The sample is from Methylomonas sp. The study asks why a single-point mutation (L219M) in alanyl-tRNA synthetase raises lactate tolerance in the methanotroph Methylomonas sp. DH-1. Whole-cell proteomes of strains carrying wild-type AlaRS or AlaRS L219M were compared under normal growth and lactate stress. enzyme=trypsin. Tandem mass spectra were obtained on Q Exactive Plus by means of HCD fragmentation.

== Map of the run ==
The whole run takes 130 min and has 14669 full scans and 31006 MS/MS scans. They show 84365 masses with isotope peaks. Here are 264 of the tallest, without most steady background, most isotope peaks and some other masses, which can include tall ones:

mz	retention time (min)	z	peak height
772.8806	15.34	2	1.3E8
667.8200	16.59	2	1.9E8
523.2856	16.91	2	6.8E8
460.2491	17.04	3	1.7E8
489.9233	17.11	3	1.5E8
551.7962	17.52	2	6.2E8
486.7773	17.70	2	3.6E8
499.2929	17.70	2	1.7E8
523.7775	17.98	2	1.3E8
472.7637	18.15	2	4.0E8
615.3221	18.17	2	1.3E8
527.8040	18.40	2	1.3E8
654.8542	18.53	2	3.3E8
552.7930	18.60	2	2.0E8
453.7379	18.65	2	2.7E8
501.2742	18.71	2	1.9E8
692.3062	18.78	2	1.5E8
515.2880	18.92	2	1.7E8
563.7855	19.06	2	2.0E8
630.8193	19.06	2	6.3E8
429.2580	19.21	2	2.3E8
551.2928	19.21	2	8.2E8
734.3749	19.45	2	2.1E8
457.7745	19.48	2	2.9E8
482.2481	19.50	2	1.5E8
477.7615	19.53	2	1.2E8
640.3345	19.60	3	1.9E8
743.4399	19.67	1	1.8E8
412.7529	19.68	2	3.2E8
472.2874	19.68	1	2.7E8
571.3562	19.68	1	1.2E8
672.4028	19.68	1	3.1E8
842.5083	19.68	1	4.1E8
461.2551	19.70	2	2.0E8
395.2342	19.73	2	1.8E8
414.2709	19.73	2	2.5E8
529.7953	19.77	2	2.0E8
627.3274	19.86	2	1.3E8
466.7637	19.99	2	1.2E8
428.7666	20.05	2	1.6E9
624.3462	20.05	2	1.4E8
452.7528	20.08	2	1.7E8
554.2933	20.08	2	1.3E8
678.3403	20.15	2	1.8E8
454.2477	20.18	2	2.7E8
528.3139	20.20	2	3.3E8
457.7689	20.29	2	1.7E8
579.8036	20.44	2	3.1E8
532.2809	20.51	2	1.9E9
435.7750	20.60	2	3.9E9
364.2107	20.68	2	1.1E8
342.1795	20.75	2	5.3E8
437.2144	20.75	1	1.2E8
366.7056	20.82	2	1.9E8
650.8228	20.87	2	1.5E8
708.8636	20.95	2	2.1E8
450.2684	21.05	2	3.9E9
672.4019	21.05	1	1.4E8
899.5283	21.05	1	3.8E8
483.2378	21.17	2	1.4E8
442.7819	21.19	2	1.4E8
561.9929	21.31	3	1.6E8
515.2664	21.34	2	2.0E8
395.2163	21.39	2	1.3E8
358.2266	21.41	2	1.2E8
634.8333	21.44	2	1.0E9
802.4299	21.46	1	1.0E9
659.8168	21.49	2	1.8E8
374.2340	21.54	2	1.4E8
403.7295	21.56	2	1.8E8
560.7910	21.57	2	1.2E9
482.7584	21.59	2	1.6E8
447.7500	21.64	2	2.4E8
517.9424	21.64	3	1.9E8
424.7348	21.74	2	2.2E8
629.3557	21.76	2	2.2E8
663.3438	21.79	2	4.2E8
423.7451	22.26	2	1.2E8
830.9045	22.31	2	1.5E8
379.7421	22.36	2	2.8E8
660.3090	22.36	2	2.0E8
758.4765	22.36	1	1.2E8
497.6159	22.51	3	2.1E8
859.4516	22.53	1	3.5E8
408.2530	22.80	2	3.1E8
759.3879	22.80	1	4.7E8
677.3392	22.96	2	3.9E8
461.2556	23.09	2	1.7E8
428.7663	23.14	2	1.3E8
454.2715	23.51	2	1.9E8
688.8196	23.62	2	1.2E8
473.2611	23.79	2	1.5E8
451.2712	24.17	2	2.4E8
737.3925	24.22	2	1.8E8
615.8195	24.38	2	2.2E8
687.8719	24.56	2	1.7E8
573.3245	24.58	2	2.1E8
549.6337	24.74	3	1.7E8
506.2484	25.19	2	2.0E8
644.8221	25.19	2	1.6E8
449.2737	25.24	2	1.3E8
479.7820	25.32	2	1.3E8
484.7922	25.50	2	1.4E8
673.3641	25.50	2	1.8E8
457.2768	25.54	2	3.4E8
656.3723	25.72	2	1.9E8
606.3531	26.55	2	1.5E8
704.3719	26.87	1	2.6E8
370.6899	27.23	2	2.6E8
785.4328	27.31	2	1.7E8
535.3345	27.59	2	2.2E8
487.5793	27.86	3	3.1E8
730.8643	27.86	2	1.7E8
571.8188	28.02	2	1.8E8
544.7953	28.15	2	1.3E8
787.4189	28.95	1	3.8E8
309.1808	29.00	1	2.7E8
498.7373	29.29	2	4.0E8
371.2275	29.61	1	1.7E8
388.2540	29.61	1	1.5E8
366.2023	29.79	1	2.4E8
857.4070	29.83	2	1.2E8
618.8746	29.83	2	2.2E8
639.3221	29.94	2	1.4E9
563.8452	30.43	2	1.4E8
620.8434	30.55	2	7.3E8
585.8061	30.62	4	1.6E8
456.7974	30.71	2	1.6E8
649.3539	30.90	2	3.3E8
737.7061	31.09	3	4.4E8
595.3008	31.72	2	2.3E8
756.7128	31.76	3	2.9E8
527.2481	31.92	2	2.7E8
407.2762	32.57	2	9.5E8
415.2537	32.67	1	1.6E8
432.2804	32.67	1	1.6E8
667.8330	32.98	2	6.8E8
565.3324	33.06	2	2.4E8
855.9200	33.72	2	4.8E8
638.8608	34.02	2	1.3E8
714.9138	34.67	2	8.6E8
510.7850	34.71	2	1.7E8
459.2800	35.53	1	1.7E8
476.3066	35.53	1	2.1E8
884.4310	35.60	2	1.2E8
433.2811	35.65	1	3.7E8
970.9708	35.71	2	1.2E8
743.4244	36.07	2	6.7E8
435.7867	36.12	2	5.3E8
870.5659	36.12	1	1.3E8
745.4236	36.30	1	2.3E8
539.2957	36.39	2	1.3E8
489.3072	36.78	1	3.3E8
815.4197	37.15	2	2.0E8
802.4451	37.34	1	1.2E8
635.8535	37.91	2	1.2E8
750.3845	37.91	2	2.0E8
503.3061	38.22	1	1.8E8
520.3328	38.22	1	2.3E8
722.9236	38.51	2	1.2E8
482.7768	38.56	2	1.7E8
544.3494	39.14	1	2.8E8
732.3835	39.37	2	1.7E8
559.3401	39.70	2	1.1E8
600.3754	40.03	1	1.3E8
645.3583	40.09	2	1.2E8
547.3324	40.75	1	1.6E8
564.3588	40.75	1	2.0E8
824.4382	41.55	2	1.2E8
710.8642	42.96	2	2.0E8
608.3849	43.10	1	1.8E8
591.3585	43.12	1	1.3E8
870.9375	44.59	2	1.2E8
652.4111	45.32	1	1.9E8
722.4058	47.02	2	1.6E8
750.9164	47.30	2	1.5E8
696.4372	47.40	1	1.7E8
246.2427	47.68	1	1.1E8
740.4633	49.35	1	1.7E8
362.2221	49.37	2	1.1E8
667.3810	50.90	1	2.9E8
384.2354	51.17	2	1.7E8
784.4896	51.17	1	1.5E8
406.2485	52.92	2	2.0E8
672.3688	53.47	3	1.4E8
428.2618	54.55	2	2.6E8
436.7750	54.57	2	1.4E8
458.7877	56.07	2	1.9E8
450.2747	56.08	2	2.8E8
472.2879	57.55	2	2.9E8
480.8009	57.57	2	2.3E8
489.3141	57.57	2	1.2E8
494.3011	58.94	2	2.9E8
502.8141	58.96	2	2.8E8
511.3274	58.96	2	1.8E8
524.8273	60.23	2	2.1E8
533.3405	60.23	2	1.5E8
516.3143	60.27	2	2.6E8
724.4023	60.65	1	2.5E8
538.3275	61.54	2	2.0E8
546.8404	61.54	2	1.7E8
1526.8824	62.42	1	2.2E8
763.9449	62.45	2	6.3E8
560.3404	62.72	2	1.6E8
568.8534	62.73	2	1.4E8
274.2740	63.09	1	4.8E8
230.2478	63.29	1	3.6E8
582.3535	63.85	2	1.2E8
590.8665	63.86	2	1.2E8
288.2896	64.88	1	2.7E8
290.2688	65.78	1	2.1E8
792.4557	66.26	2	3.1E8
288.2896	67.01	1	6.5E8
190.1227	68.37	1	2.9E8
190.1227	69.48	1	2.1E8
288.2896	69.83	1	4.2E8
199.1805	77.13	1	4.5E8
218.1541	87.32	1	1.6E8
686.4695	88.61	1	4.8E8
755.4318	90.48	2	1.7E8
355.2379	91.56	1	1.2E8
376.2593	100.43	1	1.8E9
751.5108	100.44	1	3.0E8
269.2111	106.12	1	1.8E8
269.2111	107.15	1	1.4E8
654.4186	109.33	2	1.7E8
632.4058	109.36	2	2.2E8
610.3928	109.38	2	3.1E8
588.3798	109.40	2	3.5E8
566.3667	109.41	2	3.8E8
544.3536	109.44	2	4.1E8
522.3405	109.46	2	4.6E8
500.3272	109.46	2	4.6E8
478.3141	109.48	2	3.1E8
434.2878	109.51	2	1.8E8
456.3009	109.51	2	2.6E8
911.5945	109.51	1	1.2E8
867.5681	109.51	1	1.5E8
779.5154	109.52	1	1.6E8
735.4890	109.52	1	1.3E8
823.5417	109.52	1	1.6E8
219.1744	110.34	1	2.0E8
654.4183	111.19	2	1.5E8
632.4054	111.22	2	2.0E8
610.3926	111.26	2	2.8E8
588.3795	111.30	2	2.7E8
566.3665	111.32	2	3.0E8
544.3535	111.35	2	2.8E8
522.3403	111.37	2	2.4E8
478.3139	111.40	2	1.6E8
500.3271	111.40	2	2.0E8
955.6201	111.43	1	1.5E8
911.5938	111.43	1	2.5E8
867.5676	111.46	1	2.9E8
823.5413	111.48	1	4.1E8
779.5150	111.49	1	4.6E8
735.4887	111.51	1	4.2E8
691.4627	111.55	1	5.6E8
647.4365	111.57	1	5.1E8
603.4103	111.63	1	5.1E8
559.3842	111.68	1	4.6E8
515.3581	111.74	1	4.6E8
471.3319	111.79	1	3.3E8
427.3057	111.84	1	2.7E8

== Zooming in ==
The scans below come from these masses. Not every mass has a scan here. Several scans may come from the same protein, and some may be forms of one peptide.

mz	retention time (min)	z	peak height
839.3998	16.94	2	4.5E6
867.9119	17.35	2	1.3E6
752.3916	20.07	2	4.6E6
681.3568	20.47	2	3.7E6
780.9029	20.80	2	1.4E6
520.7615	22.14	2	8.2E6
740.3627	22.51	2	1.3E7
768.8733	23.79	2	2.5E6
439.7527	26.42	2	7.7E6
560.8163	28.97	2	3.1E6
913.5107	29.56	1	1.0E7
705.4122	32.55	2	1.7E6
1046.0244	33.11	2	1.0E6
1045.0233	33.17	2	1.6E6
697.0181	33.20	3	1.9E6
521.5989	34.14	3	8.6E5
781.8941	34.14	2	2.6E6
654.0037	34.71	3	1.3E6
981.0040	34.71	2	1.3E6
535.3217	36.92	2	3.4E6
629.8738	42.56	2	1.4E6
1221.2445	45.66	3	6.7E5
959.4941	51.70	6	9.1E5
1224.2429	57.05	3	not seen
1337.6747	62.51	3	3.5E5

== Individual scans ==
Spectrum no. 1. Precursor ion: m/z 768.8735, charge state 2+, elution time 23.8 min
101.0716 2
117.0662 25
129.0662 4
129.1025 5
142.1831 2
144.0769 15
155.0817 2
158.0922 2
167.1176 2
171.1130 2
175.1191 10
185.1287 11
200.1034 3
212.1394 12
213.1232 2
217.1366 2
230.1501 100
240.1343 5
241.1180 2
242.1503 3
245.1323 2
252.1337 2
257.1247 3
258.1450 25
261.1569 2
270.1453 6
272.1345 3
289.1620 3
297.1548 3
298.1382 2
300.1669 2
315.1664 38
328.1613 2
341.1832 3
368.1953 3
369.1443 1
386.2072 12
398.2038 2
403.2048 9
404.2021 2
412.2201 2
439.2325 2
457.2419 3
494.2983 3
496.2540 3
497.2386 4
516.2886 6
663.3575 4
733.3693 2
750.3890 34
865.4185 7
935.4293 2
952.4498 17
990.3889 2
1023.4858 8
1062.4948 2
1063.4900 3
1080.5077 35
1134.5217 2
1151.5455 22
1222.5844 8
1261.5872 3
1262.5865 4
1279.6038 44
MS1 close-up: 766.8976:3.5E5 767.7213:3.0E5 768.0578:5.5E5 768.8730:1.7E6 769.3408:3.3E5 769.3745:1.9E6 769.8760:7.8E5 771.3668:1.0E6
Candidate: (cam)-SIGAAGASDSFINNR
Confidence: 0.50
Alternatives: none close
Source protein: PEP-CTERM protein-sorting domain-containing protein (A1356_19985, A0AA91D954, Methylomonas koyamae), if the peptide is right
Interpreted peaks:
230.1501	a2
1279.6038	y13
315.1664	b3
1080.5077	y10
750.3890	y6
117.0662	a1
258.1450	b2
1151.5455	y11
952.4498	y8
386.2072	b4
175.1191	y1
403.2048	y3
1023.4858	y9
1222.5844	y12
865.4185	y7
516.2886	y4
240.1343	b2-H2O
129.0662	int. GA
663.3575	y5
1262.5865	y13-NH3
289.1620	y2
496.2540	b6-H2O
257.1247	int. GAAG
297.1548	b3-H2O
457.2419	b5
1063.4900	y10-NH3
200.1034	int. GAA
1261.5872	y13-H2O
272.1345	y2-NH3
368.1953	b4-H2O
242.1503	int. IGA
101.0716	int. GA-CO
171.1130	int. IG
1062.4948	y10-H2O
733.3693	y6-NH3
439.2325	b5-H2O
158.0922	y1-NH3
935.4293	y8-NH3

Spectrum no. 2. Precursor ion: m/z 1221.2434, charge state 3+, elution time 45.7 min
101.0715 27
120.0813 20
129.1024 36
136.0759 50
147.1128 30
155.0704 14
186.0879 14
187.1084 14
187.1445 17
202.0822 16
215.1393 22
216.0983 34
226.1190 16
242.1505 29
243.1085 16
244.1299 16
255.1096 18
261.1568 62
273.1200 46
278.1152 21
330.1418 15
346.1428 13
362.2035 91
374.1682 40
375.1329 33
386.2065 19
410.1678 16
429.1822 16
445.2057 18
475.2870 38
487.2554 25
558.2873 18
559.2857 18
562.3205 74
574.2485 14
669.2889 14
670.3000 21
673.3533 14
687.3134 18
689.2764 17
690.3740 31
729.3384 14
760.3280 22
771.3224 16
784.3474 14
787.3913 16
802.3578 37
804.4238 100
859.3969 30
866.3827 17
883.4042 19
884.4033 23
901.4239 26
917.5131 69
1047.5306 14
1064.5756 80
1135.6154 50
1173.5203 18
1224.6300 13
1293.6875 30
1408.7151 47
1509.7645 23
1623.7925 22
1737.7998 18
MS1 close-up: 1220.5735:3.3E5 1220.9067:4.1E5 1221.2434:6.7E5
Candidate: ITSNAAEDVGSQLQMDVYNNTDASAFLNQSLTNK isolated at M+2
Confidence: 0.95
Alternatives: none close
Source protein: PEP-CTERM protein-sorting domain-containing protein (A1356_19985, A0AA91D954, Methylomonas koyamae)
Interpreted peaks:
804.4238	y7
362.2035	y3
1064.5756	y9
562.3205	y5
917.5131	y8
261.1568	y2
1135.6154	y10
136.0759	immonium Y
1408.7151	y13
273.1200	int. SNA
374.1682	int. TSNA
475.2870	y4
802.3578	b8
129.1024	y1-H2O
216.0983	int. SQ
375.1329	int. QMD
690.3740	y6
1293.6875	y12
147.1128	y1
242.1505	int. QL
101.0715	immonium Q
901.4239	b9
487.2554	b5
1509.7645	y14
884.4033	b9-NH3
215.1393	b2
1623.7925	y15
670.3000	b7-NH3
278.1152	int. YN
120.0813	immonium F
883.4042	b9-H2O
386.2065	int. GSQL
559.2857	b6 isotope
255.1096	int. SNA-H2O
558.2873	b6
1173.5203	b12
187.1445	a2
243.1085	int. NQ
244.1299	y2-NH3
202.0822	int. SN
787.3913	y7-NH3
330.1418	int. NNT
673.3533	y6-NH3
784.3474	b8-H2O
1047.5306	y9-NH3
186.0879	int. NA
346.1428	int. MDV

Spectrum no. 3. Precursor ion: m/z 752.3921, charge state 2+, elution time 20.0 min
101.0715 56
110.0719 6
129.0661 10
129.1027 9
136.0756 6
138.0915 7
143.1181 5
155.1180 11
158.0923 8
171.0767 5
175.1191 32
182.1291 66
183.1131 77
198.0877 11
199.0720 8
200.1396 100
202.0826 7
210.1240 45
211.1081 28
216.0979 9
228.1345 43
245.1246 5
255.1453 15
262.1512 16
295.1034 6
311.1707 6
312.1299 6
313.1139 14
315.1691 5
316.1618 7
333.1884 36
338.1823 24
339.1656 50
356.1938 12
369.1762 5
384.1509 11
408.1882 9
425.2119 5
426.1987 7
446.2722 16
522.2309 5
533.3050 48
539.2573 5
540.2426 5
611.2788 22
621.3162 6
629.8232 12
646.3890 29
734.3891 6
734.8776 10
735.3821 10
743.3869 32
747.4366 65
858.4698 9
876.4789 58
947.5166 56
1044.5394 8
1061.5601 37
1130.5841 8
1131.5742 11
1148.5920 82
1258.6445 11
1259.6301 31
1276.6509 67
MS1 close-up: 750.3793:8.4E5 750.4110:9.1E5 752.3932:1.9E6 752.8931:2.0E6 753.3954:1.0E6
Candidate: QVQSNAETLSIASR
Confidence: 0.99
Alternatives: none close
Source protein: Histidine kinase (A1356_19520, A0AA91D916, Methylomonas koyamae)
Interpreted peaks:
200.1396	a2
1148.5920	y11
1276.6509	y12
747.4366	y7
876.4789	y8
947.5166	y9
101.0715	a1
339.1656	b3-NH3
533.3050	y5
210.1240	b2-H2O
228.1345	b2
1061.5601	y10
333.1884	y3
743.3869	prec-H2O 2+
175.1191	y1
1259.6301	y12-NH3
646.3890	y6
211.1081	b2-NH3
338.1823	b3-H2O
611.2788	b6-NH3
262.1512	y2
446.2722	y4
629.8232	y12-H2O 2+
356.1938	b3
1258.6445	y12-H2O
198.0877	int. QS-H2O
1131.5742	y11-NH3
216.0979	int. QS
858.4698	y8-H2O
158.0923	y1-NH3
1044.5394	y10-NH3
1130.5841	y11-H2O
202.0826	int. SN
316.1618	y3-NH3
426.1987	b4-NH3
315.1691	int. VQS
425.2119	b4-H2O
539.2573	b5-H2O
245.1246	y2-NH3
540.2426	b5-NH3

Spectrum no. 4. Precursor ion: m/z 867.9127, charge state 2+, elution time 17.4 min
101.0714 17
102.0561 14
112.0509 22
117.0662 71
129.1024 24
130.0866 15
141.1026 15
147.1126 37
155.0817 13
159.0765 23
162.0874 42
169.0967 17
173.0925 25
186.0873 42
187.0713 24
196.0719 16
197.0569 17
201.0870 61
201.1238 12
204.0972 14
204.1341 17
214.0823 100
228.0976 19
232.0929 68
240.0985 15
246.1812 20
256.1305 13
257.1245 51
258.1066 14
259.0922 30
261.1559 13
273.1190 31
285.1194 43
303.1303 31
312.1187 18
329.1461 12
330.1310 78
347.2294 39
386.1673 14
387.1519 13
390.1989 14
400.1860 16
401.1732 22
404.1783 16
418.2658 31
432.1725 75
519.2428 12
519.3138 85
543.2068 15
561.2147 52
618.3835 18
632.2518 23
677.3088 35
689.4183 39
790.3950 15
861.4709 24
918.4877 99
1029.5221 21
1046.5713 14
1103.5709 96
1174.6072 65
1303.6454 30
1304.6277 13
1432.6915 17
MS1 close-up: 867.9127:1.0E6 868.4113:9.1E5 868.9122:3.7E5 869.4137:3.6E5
Candidate: (cam)-SSAEEAGQGGDAVTATVK
Confidence: 0.70
Alternatives: none close
Source protein: Histidine kinase (A1356_19520, A0AA91D916, Methylomonas koyamae), if the peptide is right
Interpreted peaks:
214.0823	b2-H2O
918.4877	y10
1103.5709	y12
519.3138	y5
330.1310	int. AEE
432.1725	b4
117.0662	a1
232.0929	b2
1174.6072	y13
201.0870	int. AE
561.2147	b5
257.1245	int. AGQ
285.1194	b3-H2O
186.0873	int. GQ
347.2294	y3
689.4183	y7
147.1126	y1
303.1303	b3
418.2658	y4
1303.6454	y14
259.0922	int. EE
173.0925	int. TA
129.1024	y1-H2O
187.0713	int. DA
861.4709	y9
632.2518	b6
159.0765	int. SA
1029.5221	y11-NH3
246.1812	y2
618.3835	y6
312.1187	int. AEE-H2O
101.0714	immonium Q
1432.6915	y15
404.1783	a4
130.0866	y1-NH3
543.2068	b5-H2O
240.0985	int. EAG-H2O
204.0972	a2
386.1673	int. EAGQ
258.1066	int. EAG
102.0561	immonium E
155.0817	int. TA-H2O
387.1519	int. EEAG
201.1238	int. VT

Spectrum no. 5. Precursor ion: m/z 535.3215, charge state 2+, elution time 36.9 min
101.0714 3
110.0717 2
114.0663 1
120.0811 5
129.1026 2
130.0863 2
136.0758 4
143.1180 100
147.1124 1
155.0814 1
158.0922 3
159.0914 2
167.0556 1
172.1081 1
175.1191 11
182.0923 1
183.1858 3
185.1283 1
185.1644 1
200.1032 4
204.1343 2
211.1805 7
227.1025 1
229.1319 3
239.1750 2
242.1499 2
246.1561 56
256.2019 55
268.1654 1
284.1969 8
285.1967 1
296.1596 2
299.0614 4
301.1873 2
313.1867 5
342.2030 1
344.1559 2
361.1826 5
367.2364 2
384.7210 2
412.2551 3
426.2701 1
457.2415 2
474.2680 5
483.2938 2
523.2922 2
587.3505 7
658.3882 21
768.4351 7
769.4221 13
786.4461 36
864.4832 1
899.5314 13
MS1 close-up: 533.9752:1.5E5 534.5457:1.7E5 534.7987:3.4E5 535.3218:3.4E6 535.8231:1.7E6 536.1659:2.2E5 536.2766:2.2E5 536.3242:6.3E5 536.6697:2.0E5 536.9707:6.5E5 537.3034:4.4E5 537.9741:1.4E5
Candidate: (cam)-LLQAILDAR
Confidence: 0.90
Alternatives: none close
Source protein: Histidine kinase (A1356_19520, A0AA91D916, Methylomonas koyamae)
Interpreted peaks:
143.1180	a1
246.1561	y2
256.2019	a2
786.4461	y7
658.3882	y6
899.5314	y8
769.4221	y7-NH3
175.1191	y1
284.1969	b2
768.4351	y7-H2O
587.3505	y5
474.2680	y4
313.1867	int. LQA
361.1826	y3
200.1032	int. QA
158.0922	y1-NH3
101.0714	immonium Q
412.2551	b3
229.1319	y2-NH3
242.1499	int. LQ
384.7210	y7-H2O 2+
483.2938	b4
457.2415	y4-NH3
344.1559	y3-NH3
185.1283	int. AI
172.1081	int. QA-CO
342.2030	int. ILD
426.2701	int. LQAI

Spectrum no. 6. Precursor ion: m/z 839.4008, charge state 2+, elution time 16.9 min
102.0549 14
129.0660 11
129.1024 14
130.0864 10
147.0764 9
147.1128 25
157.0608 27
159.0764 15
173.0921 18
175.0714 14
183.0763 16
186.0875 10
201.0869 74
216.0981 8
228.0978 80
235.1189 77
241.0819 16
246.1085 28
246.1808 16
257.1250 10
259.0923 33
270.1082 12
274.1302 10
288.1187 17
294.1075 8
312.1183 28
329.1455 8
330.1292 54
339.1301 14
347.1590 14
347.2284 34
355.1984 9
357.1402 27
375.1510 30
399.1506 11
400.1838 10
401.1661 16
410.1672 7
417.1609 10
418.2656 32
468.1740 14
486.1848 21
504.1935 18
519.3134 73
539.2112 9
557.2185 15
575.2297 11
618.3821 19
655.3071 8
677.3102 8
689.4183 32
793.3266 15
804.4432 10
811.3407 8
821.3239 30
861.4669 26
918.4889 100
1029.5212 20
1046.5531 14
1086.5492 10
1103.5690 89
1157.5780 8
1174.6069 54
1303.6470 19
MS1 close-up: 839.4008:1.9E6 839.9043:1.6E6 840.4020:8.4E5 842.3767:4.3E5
Candidate: SSAEEAGQGGDAVTATVK
Confidence: 0.99
Alternatives: none close
Source protein: Histidine kinase (A1356_19520, A0AA91D916, Methylomonas koyamae)
Interpreted peaks:
918.4889	y10
1103.5690	y12
228.0978	b3-H2O
201.0869	int. AE
519.3134	y5
330.1292	int. AEE
1174.6069	y13
347.2284	y3
259.0923	int. EE
418.2656	y4
689.4183	y7
375.1510	b4
312.1183	int. AEE-H2O
246.1085	b3
157.0608	b2-H2O
357.1402	b4-H2O
861.4669	y9
147.1128	y1
486.1848	b5-H2O
1029.5212	y11-NH3
618.3821	y6
1303.6470	y14
173.0921	int. TA
504.1935	b5
288.1187	int. SAE
183.0763	int. AE-H2O
401.1661	int. AEEA
246.1808	y2
241.0819	int. EE-H2O
159.0764	int. SA
557.2185	b6-H2O
175.0714	b2
102.0549	immonium E
1046.5531	y11
129.1024	y1-H2O
347.1590	a4
270.1082	int. SAE-H2O
129.0660	int. AG
575.2297	b6
257.1250	int. AGQ
417.1609	int. SAEE
1086.5492	y12-NH3
130.0864	y1-NH3
804.4432	y8
186.0875	int. GQ
147.0764	a2
1157.5780	y13-NH3

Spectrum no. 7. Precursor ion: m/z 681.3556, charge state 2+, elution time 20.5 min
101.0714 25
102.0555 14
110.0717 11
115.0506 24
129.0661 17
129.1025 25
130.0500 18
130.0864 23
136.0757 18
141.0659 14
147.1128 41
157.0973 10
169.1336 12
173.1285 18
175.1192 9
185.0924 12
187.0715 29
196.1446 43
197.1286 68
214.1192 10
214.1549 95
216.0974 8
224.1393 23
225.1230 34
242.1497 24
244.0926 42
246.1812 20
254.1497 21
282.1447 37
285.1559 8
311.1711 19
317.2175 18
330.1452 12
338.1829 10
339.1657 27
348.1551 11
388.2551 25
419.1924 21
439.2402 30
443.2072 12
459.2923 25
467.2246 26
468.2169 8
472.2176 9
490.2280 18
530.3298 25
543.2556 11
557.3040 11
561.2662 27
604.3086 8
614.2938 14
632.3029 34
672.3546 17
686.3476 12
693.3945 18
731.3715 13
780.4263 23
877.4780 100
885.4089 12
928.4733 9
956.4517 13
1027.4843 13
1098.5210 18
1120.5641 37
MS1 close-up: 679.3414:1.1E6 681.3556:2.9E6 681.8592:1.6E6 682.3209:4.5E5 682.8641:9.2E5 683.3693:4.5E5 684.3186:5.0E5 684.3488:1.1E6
Candidate: QLGGEPSYAAAAVK
Confidence: 0.99
Alternatives: none close
Source protein: Histidine kinase (A1356_19520, A0AA91D916, Methylomonas koyamae)
Interpreted peaks:
877.4780	y9
214.1549	a2
244.0926	int. GGE
147.1128	y1
282.1447	b3-NH3
1120.5641	y12
225.1230	b2-NH3
439.2402	y9 2+
187.0715	int. GE
339.1657	b4-NH3
561.2662	int. PSYAAA
467.2246	b5-H2O
530.3298	y6
459.2923	y5
101.0714	a1
129.1025	y1-H2O
388.2551	y4
115.0506	int. GG
242.1497	b2
224.1393	b2-H2O
130.0864	y1-NH3
780.4263	y8
419.1924	int. PSYA
246.1812	y2
317.2175	y3
490.2280	int. PSYAA
693.3945	y7
1098.5210	b12-H2O
136.0757	immonium Y
672.3546	prec-H2O 2+
102.0555	immonium E
956.4517	b10-H2O
1027.4843	b11-H2O
185.0924	int. PS
885.4089	b9-H2O
330.1452	int. PSY-H2O
348.1551	int. PSY
214.1192	int. AAA
338.1829	b4-H2O
157.0973	int. PS-CO
285.1559	int. AAAA

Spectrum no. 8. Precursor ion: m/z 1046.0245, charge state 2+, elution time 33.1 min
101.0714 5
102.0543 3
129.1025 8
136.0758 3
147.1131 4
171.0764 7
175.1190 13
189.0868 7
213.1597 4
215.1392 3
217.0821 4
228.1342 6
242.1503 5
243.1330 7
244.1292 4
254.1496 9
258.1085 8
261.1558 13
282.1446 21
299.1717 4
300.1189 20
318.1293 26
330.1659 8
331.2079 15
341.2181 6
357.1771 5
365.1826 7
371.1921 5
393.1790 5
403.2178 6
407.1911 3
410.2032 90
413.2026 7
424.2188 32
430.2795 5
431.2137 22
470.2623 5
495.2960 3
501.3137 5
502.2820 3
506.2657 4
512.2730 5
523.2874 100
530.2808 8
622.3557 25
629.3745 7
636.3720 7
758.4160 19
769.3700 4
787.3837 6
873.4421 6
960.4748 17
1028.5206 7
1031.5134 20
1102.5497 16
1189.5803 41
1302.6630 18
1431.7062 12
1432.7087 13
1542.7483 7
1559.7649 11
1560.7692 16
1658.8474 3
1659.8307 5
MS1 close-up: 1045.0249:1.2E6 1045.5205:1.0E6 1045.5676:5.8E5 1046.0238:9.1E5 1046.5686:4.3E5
Candidate: TSELVQEISAASDEQAVGVR isolated at M+2
Confidence: 0.99
Alternatives: none close
Source protein: Histidine kinase (A1356_19520, A0AA91D916, Methylomonas koyamae)
Interpreted peaks:
1189.5803	y12
318.1293	b3
431.2137	b4
300.1189	b3-H2O
1031.5134	y10
758.4160	y7
1302.6630	y13
960.4748	y9
1102.5497	y11
1560.7692	y15 isotope
331.2079	y3
175.1190	y1
1432.7087	y14 isotope
1431.7062	y14
1559.7649	y15
330.1659	int. SEL
258.1085	int. QE
530.2808	b5
1542.7483	y15-NH3
413.2026	b4-H2O
629.3745	y6
189.0868	b2
243.1330	int. EL
171.0764	b2-H2O
403.2178	a4
341.2181	int. LVQ
787.3837	b7
873.4421	y8
228.1342	int. VQ
430.2795	y4
357.1771	int. VQE
470.2623	int. ELVQ
501.3137	y5
512.2730	b5-H2O
371.1921	int. QEI
101.0714	immonium Q
299.1717	int. QAV
217.0821	int. SE
769.3700	b7-H2O
213.1597	int. LV
102.0543	immonium E
1658.8474	y16
215.1392	int. EL-CO

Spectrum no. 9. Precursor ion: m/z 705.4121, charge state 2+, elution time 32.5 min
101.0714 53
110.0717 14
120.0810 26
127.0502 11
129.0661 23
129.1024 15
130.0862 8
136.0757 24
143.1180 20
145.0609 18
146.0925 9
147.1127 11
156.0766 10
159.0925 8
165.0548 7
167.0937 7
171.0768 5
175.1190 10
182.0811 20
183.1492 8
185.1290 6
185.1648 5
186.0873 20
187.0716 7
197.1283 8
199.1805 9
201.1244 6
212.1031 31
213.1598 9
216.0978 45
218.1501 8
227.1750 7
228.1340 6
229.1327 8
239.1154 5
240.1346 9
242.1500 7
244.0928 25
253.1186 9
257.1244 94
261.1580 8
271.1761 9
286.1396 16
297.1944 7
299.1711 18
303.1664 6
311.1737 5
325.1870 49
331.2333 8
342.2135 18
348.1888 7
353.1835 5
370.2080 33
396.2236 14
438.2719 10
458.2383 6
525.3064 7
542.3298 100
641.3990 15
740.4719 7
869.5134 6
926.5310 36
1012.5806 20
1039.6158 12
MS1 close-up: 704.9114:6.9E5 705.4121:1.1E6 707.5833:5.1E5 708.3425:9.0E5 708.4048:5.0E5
Candidate: AGQLIGEVVPNIAK isolated at M+1
Confidence: 0.99
Alternatives: none close
Source protein: Histidine kinase (A1356_19520, A0AA91D916, Methylomonas koyamae)
Interpreted peaks:
542.3298	y5
257.1244	b3
101.0714	a2
325.1870	int. PNI
926.5310	y9
370.2080	b4
212.1031	int. PN
129.0661	b2
186.0873	int. GQ
299.1711	int. GQL
342.2135	a4
286.1396	int. GEV
129.1024	y1-H2O
641.3990	y6
396.2236	int. PNIA
1039.6158	y10
147.1127	y1
199.1805	int. LI-CO
229.1327	a3
331.2333	y3
197.1283	int. VP
218.1501	y2
130.0862	y1-NH3
525.3064	y5-NH3
740.4719	y7
242.1500	int. QL
187.0716	int. GE
227.1750	int. LI
228.1340	int. NI
201.1244	y2-NH3
869.5134	y8
185.1290	int. IA
239.1154	b3-H2O
311.1737	int. VPN
353.1835	b4-NH3

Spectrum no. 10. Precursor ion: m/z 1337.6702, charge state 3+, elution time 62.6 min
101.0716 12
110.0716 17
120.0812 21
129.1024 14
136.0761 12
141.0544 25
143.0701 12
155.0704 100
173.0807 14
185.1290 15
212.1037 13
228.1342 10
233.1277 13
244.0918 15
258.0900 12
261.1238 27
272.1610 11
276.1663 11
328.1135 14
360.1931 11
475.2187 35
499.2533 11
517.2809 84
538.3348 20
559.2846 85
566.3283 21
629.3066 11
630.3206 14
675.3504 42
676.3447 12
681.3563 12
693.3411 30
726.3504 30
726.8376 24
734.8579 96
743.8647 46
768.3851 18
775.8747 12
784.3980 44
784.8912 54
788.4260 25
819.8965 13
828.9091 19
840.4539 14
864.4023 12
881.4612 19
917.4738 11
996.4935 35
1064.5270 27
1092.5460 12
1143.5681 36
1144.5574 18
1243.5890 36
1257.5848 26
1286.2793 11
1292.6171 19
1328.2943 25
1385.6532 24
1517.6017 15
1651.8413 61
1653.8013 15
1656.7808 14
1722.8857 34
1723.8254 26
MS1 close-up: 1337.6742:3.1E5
Candidate: none found

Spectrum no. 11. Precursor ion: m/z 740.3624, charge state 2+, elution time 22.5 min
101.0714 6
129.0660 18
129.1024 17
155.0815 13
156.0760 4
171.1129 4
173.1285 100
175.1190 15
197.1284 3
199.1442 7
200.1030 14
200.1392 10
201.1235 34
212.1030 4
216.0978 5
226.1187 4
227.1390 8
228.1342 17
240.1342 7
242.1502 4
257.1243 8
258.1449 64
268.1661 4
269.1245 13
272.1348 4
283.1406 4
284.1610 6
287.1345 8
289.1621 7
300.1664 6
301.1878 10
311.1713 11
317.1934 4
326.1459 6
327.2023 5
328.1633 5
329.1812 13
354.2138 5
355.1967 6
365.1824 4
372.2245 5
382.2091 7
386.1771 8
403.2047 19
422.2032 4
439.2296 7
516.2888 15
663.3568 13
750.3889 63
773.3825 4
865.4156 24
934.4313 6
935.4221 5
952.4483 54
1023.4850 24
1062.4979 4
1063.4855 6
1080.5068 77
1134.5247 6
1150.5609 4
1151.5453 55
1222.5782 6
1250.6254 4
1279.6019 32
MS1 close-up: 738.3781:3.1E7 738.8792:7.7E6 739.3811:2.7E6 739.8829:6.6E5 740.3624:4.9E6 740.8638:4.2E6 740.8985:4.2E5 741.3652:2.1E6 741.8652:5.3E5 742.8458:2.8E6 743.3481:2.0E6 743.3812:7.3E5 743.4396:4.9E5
Candidate: SIGAAGASDSFINNR
Confidence: 0.99
Alternatives: none close
Source protein: PEP-CTERM protein-sorting domain-containing protein (A1356_19985, A0AA91D954, Methylomonas koyamae)
Interpreted peaks:
173.1285	a2
1080.5068	y10
258.1449	b3
750.3889	y6
1151.5453	y11
952.4483	y8
201.1235	b2
1279.6019	y13
1023.4850	y9
865.4156	y7
403.2047	y3
129.0660	int. GA
228.1342	int. IN
175.1190	y1
516.2888	y4
200.1030	int. GAA
329.1812	b4
663.3568	y5
311.1713	b4-H2O
301.1878	a4
200.1392	int. IN-CO
257.1243	int. GAAG
287.1345	int. AGAS
386.1771	y3-NH3
240.1342	b3-H2O
289.1621	y2
439.2296	b6-H2O
382.2091	b5-H2O
101.0714	int. GA-CO
934.4313	y8-H2O
1063.4855	y10-NH3
1134.5247	y11-NH3
1222.5782	y12
216.0978	int. GAS
935.4221	y8-NH3
272.1348	y2-NH3
1062.4979	y10-H2O
242.1502	int. IGA
171.1129	int. IG

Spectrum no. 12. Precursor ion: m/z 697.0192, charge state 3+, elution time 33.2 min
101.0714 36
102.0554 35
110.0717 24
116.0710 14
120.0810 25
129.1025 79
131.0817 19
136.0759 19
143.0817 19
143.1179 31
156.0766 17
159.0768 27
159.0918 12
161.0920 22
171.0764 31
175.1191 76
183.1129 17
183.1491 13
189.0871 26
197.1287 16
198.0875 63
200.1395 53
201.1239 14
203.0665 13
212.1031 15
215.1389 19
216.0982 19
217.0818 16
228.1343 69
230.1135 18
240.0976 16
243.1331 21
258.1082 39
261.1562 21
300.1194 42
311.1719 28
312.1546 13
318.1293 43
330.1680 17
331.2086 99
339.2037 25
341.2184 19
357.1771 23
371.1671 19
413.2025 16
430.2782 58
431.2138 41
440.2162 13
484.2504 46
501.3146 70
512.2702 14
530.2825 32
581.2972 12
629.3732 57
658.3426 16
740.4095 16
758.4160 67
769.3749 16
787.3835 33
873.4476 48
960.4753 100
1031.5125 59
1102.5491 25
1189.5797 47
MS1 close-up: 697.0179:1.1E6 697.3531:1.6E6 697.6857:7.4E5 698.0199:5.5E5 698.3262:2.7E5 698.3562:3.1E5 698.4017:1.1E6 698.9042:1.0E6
Candidate: TSELVQEISAASDEQAVGVR
Confidence: 0.99
Alternatives: none close
Source protein: Histidine kinase (A1356_19520, A0AA91D916, Methylomonas koyamae)
Interpreted peaks:
960.4753	y9
331.2086	y3
175.1191	y1
501.3146	y5
228.1343	int. VQ
758.4160	y7
1031.5125	y10
430.2782	y4
629.3732	y6
200.1395	int. VQ-CO
873.4476	y8
1189.5797	y12
318.1293	b3
300.1194	b3-H2O
431.2138	b4
258.1082	int. QE
101.0714	immonium Q
102.0554	immonium E
787.3835	b7
530.2825	b5
171.0764	b2-H2O
159.0768	int. SA
189.0871	b2
1102.5491	y11
357.1771	int. VQE
161.0920	a2
243.1331	int. EL
143.0817	int. AA
341.2184	int. LVQ
131.0817	int. SA-CO
215.1389	int. EL-CO
230.1135	int. SAA
183.1129	int. IS-H2O
330.1680	int. SEL
240.0976	int. QE-H2O
740.4095	y7-H2O
769.3749	b7-H2O
413.2025	b4-H2O
217.0818	int. SE
658.3426	b6
212.1031	int. SAA-H2O
201.1239	int. IS
512.2702	b5-H2O
312.1546	int. SEL-H2O
203.0665	int. SD

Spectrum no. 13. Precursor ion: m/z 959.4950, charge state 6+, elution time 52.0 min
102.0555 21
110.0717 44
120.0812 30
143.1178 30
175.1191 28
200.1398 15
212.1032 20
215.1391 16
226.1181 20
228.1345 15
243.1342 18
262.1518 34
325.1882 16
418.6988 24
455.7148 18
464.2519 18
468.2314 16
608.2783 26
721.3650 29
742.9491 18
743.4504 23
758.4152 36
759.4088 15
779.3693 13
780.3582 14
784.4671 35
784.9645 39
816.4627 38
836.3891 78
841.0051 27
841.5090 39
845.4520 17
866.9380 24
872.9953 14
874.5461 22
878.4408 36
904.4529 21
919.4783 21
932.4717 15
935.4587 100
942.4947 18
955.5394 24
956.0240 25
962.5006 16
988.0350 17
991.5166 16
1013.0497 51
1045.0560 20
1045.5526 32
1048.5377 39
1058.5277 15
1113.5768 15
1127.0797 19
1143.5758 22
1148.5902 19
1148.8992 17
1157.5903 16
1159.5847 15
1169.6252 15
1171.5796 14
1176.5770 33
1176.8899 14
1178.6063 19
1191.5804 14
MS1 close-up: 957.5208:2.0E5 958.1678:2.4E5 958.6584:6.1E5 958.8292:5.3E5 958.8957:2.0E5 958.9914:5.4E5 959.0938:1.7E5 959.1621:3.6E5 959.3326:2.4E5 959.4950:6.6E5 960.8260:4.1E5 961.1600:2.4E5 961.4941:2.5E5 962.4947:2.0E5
Candidate: unassigned

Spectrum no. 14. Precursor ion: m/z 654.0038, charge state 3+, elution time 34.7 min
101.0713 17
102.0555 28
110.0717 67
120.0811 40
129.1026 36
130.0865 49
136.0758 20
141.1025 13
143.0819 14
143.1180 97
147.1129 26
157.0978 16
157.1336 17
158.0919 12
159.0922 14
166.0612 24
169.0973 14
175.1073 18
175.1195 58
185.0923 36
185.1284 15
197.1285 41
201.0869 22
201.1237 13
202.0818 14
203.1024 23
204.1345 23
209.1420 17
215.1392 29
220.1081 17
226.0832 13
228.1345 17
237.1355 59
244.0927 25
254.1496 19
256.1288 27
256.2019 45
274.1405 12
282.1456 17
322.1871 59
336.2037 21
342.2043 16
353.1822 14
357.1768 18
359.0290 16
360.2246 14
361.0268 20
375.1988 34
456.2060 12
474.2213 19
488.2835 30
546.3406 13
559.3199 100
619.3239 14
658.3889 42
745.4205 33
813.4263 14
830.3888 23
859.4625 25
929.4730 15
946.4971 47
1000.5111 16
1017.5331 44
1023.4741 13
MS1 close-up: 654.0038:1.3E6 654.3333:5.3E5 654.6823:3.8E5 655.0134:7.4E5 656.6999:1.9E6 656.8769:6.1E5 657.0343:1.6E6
Candidate: TTAAEINELASNSVAIAER
Confidence: 0.99
Alternatives: none close
Source protein: Histidine kinase (A1356_19520, A0AA91D916, Methylomonas koyamae)
Interpreted peaks:
559.3199	y5
175.1195	y1
946.4971	y9
1017.5331	y10
658.3889	y6
185.0923	b2-H2O
375.1988	y3
745.4205	y7
488.2835	y4
102.0555	immonium E
256.1288	b3-H2O
859.4625	y8
203.1024	b2
830.3888	b8
474.2213	b5
175.1073	a2
357.1768	int. EIN
1000.5111	y10-NH3
929.4730	y9-NH3
456.2060	b5-H2O
158.0919	y1-NH3
274.1405	b3

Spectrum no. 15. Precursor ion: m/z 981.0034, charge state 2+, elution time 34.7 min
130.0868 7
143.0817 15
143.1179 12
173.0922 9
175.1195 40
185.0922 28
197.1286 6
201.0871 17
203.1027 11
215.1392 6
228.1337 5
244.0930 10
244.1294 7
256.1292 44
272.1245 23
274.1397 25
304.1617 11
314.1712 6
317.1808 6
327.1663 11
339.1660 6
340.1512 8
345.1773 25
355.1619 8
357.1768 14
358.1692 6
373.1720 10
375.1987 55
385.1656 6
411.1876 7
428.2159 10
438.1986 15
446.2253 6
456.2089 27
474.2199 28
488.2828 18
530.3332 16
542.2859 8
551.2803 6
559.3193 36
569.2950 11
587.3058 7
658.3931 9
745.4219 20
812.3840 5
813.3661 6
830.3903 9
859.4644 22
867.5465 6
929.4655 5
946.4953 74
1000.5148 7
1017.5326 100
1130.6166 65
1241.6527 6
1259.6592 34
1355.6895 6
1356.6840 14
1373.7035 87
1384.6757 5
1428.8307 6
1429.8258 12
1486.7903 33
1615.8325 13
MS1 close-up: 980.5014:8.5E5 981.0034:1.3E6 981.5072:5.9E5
Candidate: TTAAEINELASNSVAIAER isolated at M+1
Confidence: 0.99
Alternatives: none close
Source protein: Histidine kinase (A1356_19520, A0AA91D916, Methylomonas koyamae)
Interpreted peaks:
1017.5326	y10
1373.7035	y13
946.4953	y9
1130.6166	y11
375.1987	y3
256.1292	b3-H2O
175.1195	y1
559.3193	y5
1259.6592	y12
1486.7903	y14
474.2199	b5
185.0922	b2-H2O
456.2089	b5-H2O
345.1773	b4
274.1397	b3
272.1245	int. AAE
859.4644	y8
745.4219	y7
488.2828	y4
201.0871	int. AE
143.0817	int. AA
1356.6840	y13-NH3
357.1768	int. EIN
1615.8325	y15
203.1027	b2
304.1617	y2
327.1663	b4-H2O
569.2950	b6-H2O
244.0930	int. NE
373.1720	int. TAAE
428.2159	int. AEIN
658.3931	y6
173.0922	int. TA
830.3903	b8
1000.5148	y10-NH3
244.1294	int. TAA
587.3058	b6
446.2253	a5
339.1660	int. EIN-H2O
1241.6527	y12-H2O
813.3661	b8-NH3
314.1712	int. AEI
358.1692	y3-NH3
317.1808	a4
1355.6895	y13-H2O
228.1337	int. IN
812.3840	b8-H2O
929.4655	y9-NH3

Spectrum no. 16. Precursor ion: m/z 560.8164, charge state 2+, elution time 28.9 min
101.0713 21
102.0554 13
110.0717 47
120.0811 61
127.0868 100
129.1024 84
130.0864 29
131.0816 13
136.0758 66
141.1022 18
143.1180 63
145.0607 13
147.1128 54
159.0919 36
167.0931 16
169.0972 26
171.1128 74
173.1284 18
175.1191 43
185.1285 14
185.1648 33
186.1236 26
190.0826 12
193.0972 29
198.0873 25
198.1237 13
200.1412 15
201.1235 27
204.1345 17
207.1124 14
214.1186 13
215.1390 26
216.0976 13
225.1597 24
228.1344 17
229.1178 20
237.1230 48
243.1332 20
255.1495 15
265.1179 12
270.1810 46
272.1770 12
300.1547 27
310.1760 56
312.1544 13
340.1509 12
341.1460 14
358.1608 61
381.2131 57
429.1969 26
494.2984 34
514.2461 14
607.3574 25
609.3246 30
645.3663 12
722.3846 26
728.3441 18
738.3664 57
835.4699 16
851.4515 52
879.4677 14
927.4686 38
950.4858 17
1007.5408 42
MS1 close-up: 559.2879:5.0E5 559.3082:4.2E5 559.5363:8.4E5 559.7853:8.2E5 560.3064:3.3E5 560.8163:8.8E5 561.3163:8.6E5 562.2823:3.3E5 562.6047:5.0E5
Candidate: IGVIEDIAYK
Confidence: 0.99
Alternatives: none close
Source protein: Histidine kinase (A1356_19520, A0AA91D916, Methylomonas koyamae)
Interpreted peaks:
129.1024	y1-H2O
171.1128	b2
136.0758	immonium Y
143.1180	a2
358.1608	int. IED
381.2131	y3
738.3664	y6
310.1760	y2
147.1128	y1
851.4515	y7
270.1810	b3
1007.5408	y9
494.2984	y4
609.3246	y5
130.0864	y1-NH3
300.1547	int. DIA
429.1969	int. EDIA
102.0554	immonium E
340.1509	int. IED-H2O

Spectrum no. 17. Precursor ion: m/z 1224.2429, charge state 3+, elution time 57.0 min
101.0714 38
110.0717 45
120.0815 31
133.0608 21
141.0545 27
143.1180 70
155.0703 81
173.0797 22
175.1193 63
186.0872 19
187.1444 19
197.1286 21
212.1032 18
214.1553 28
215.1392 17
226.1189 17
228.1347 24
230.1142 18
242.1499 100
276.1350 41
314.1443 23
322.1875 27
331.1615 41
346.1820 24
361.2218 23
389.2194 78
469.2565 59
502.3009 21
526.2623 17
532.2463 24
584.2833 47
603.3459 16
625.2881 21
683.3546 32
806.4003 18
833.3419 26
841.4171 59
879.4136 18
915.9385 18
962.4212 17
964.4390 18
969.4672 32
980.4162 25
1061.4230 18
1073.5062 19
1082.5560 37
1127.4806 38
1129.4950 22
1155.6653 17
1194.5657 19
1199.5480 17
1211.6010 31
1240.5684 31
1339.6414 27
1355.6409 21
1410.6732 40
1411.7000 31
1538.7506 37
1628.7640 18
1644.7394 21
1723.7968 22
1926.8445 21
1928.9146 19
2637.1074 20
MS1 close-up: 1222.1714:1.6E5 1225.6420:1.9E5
Candidate: VTQQNAAASEEMAATAEELNAQAEQLQSAVDFFR isolated at M+2
Confidence: 0.85
Alternatives: none close
Source protein: Histidine kinase (A1356_19520, A0AA91D916, Methylomonas koyamae)
Interpreted peaks:
175.1193	y1
841.4171	y7
469.2565	y3
584.2833	y4
1410.6732	y12
101.0714	immonium Q
1538.7506	y13
1082.5560	y9
969.4672	y8
683.3546	y5
120.0815	immonium F
1339.6414	y11
322.1875	y2
314.1443	int. QNA
1129.4950	b11
625.2881	b6-NH3
212.1032	int. AAS-H2O
230.1142	int. AAS

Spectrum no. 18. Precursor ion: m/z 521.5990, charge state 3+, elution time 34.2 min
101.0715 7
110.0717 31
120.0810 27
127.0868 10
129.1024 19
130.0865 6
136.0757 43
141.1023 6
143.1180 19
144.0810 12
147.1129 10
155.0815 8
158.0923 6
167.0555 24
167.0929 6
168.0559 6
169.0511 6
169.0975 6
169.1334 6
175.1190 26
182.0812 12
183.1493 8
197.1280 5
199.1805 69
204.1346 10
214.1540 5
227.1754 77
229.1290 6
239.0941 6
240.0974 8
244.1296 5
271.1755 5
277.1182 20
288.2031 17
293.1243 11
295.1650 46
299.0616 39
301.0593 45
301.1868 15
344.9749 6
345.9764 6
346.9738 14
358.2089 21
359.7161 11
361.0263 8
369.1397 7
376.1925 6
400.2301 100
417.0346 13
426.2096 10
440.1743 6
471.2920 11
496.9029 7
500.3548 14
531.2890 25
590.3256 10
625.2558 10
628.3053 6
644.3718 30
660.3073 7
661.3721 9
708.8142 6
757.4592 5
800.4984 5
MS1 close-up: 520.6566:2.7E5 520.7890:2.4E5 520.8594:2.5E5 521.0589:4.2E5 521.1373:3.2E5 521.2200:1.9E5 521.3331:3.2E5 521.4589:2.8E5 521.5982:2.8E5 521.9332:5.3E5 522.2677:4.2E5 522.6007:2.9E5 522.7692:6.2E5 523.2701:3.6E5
Candidate: QQEAADYLLNEIR
Confidence: 0.90
Alternatives: none close
Source protein: Histidine kinase (A1356_19520, A0AA91D916, Methylomonas koyamae)
Interpreted peaks:
136.0757	immonium Y
644.3718	y5
175.1190	y1
531.2890	y4
288.2031	y2
625.2558	b6-H2O
240.0974	b2-NH3
101.0715	a1
369.1397	b3-NH3
440.1743	b4-NH3
229.1290	a2
158.0923	y1-NH3
757.4592	y6
271.1755	y2-NH3

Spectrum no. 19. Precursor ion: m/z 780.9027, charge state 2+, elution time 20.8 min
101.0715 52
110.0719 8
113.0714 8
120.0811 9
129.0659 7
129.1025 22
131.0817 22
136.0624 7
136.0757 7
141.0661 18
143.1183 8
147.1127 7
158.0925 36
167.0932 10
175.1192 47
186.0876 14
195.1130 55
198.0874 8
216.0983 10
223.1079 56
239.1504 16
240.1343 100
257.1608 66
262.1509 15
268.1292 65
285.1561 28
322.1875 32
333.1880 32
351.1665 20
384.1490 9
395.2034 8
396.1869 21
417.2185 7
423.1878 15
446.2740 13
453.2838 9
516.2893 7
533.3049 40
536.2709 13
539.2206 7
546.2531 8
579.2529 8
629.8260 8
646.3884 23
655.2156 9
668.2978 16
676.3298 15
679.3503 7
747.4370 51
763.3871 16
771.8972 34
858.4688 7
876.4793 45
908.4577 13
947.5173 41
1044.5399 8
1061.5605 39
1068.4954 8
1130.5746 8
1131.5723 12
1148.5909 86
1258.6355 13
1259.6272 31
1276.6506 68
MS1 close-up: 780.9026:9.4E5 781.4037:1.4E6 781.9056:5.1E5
Candidate: (cam)-QVQSNAETLSIASR
Confidence: 0.40
Alternatives: none close
Source protein: Histidine kinase (A1356_19520, A0AA91D916, Methylomonas koyamae), if the peptide is right
Interpreted peaks:
1148.5909	y11
1276.6506	y12
257.1608	a2
268.1292	b2-NH3
101.0715	immonium Q
747.4370	y7
175.1192	y1
876.4793	y8
947.5173	y9
533.3049	y5
1061.5605	y10
158.0925	a1
771.8972	prec-H2O 2+
333.1880	y3
1259.6272	y12-NH3
285.1561	b2
646.3884	y6
396.1869	b3-NH3
668.2978	b6-NH3
262.1509	y2
186.0876	b1
446.2740	y4
1258.6355	y12-H2O
1131.5723	y11-NH3
216.0983	int. QS
395.2034	b3-H2O
198.0874	int. QS-H2O
1044.5399	y10-NH3
1130.5746	y11-H2O
629.8260	y12-H2O 2+
858.4688	y8-H2O

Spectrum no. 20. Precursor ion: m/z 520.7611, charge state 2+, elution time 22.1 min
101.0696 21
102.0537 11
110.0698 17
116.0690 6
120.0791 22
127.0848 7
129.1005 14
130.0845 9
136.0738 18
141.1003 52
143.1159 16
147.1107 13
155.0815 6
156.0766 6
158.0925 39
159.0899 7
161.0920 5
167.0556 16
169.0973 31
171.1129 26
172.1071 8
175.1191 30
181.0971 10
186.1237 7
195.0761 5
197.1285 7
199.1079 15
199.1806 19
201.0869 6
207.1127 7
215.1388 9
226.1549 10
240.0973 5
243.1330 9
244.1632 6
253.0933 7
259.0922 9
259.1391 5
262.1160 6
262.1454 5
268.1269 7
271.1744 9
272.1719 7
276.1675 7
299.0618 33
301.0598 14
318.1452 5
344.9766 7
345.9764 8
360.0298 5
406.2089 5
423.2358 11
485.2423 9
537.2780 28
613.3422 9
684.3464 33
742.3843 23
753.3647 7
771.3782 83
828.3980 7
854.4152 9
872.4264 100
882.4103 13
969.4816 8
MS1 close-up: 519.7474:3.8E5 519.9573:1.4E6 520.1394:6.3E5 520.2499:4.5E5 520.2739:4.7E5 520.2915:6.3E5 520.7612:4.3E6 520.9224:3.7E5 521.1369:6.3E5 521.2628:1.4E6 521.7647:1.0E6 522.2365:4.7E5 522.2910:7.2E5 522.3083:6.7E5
Candidate: APTSFNFTR
Confidence: 0.99
Alternatives: none close
Source protein: PEP-CTERM protein-sorting domain-containing protein (A1356_19985, A0AA91D954, Methylomonas koyamae)
Interpreted peaks:
872.4264	y7
771.3782	y6
141.1003	a2
158.0925	y1-NH3
684.3464	y5
169.0973	b2
175.1191	y1
537.2780	y4
171.1129	int. PT-CO
120.0791	immonium F
199.1079	int. PT
423.2358	y3
181.0971	int. PT-H2O
485.2423	y8 2+
854.4152	y7-H2O
969.4816	y8
276.1675	y2
753.3647	y6-H2O
259.1391	y2-NH3
406.2089	y3-NH3

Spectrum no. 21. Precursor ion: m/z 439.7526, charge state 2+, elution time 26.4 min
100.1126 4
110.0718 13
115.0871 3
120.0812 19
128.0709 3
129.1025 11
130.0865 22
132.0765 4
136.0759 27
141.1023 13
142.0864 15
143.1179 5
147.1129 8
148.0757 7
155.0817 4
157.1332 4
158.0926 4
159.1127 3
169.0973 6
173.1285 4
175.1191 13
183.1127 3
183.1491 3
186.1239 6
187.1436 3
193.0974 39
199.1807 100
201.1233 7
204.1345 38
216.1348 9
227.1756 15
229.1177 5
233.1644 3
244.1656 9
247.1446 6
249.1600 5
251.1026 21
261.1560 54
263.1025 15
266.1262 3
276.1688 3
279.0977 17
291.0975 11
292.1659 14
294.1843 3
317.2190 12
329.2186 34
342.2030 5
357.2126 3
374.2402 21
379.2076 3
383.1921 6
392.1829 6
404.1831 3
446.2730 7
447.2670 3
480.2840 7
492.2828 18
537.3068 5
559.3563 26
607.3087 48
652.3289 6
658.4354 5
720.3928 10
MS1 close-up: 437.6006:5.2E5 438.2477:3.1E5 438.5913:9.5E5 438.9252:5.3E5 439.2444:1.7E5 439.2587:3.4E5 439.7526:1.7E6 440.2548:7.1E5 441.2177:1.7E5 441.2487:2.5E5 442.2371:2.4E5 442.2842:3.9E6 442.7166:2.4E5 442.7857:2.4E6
Candidate: VIEYLNK
Confidence: 0.25
Alternatives: none close
Source protein: Bacterioferritin (A1356_04165, A0A291ILZ0, Methylomonas koyamae), if the peptide is right
Interpreted peaks:
261.1560	y2
136.0759	immonium Y
130.0865	y1-NH3
374.2402	y3
129.1025	y1-H2O
147.1129	y1
342.2030	b3
537.3068	y4
357.2126	y3-NH3

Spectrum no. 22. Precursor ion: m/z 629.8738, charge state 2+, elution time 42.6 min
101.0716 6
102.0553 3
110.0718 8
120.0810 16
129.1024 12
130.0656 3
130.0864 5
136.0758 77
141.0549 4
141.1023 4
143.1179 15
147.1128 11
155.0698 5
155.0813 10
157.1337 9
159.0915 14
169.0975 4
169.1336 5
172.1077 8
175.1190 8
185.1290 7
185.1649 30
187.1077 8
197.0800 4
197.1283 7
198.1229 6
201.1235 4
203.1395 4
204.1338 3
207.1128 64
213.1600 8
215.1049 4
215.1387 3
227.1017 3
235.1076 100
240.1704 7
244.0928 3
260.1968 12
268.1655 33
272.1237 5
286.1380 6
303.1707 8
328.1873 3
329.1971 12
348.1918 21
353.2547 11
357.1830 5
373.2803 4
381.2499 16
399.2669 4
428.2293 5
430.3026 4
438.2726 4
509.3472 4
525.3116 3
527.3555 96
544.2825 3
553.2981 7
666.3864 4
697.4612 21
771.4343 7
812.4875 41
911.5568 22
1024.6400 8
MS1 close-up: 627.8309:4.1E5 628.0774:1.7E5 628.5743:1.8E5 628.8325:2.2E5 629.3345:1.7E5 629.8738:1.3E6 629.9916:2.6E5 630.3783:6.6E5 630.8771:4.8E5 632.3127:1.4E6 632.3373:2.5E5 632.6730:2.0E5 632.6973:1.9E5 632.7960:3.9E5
Candidate: YALVDGLPGLLK
Confidence: 0.99
Alternatives: none close
Source protein: Chemotaxis protein (A1507_06715, A0A177NNT8, Methylomonas koyamae)
Interpreted peaks:
235.1076	b2
527.3555	y5
136.0758	immonium Y
207.1128	a2
812.4875	y8
268.1655	int. GLP
185.1649	int. LV-CO
911.5568	y9
348.1918	b3
697.4612	y7
381.2499	int. LPGL
129.1024	y1-H2O
260.1968	y2
147.1128	y1
155.0813	int. PG
157.1337	int. AL-CO
213.1600	int. LV
187.1077	int. VD-CO
1024.6400	y10
185.1290	int. AL
286.1380	int. DGL
130.0864	y1-NH3
272.1237	int. VDG
373.2803	y3
215.1049	int. VD
430.3026	y4
328.1873	int. LVD

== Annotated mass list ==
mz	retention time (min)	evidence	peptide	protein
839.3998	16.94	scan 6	SSAEEAGQGGDAVTATVK	Histidine kinase (A0AA91D916)
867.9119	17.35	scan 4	(cam)-SSAEEAGQGGDAVTATVK (uncertain)	Histidine kinase (A0AA91D916), if the peptide is right
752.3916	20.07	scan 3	QVQSNAETLSIASR	Histidine kinase (A0AA91D916)
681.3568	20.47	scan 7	QLGGEPSYAAAAVK	Histidine kinase (A0AA91D916)
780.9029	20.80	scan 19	(cam)-QVQSNAETLSIASR (only a guess)	Histidine kinase (A0AA91D916), if the peptide is right
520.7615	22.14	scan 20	APTSFNFTR	PEP-CTERM protein-sorting domain-containing protein (A0AA91D954)
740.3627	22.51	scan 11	SIGAAGASDSFINNR	PEP-CTERM protein-sorting domain-containing protein (A0AA91D954)
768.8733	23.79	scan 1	(cam)-SIGAAGASDSFINNR (only a guess)	PEP-CTERM protein-sorting domain-containing protein (A0AA91D954), if the peptide is right
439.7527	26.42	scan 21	VIEYLNK (only a guess)	Bacterioferritin (A0A291ILZ0), if the peptide is right
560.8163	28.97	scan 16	IGVIEDIAYK	Histidine kinase (A0AA91D916)
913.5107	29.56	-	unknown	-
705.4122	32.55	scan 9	AGQLIGEVVPNIAK isolated at M+1	Histidine kinase (A0AA91D916)
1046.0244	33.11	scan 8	TSELVQEISAASDEQAVGVR isolated at M+2	Histidine kinase (A0AA91D916)
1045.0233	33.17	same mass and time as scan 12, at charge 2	TSELVQEISAASDEQAVGVR	Histidine kinase (A0AA91D916)
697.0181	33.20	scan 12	TSELVQEISAASDEQAVGVR	Histidine kinase (A0AA91D916)
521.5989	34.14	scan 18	QQEAADYLLNEIR	Histidine kinase (A0AA91D916)
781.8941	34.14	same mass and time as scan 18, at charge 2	QQEAADYLLNEIR	Histidine kinase (A0AA91D916)
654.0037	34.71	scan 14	TTAAEINELASNSVAIAER	Histidine kinase (A0AA91D916)
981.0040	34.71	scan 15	TTAAEINELASNSVAIAER isolated at M+1	Histidine kinase (A0AA91D916)
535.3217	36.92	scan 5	(cam)-LLQAILDAR	Histidine kinase (A0AA91D916)
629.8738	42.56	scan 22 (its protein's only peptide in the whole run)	YALVDGLPGLLK	Chemotaxis protein (A0A177NNT8) (rests on one peptide)
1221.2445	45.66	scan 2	ITSNAAEDVGSQLQMDVYNNTDASAFLNQSLTNK isolated at M+2	PEP-CTERM protein-sorting domain-containing protein (A0AA91D954)
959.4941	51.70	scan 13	unknown	-
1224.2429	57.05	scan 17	VTQQNAAASEEMAATAEELNAQAEQLQSAVDFFR isolated at M+2	Histidine kinase (A0AA91D916)
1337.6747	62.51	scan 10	unknown	-

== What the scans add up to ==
- Scans 2, 11 and 20: 3 peptides of PEP-CTERM protein-sorting domain-containing protein (A1356_19985, A0AA91D954, Methylomonas koyamae). These scans cover residues 10-52 and 179-193 of its 228 residues. Scan 1 may belong here too.
- Scans 3, 5, 6, 7, 8, 9, 12, 14, 15, 16, 17 and 18: 10 peptides of Histidine kinase (A1356_19520, A0AA91D916, Methylomonas koyamae). These scans cover residues 112-120, 139-151, 215-228, 266-279, 329-346, 355-364, 402-454 and 466-499 of its 500 residues. Scans 4 and 19 may belong here too.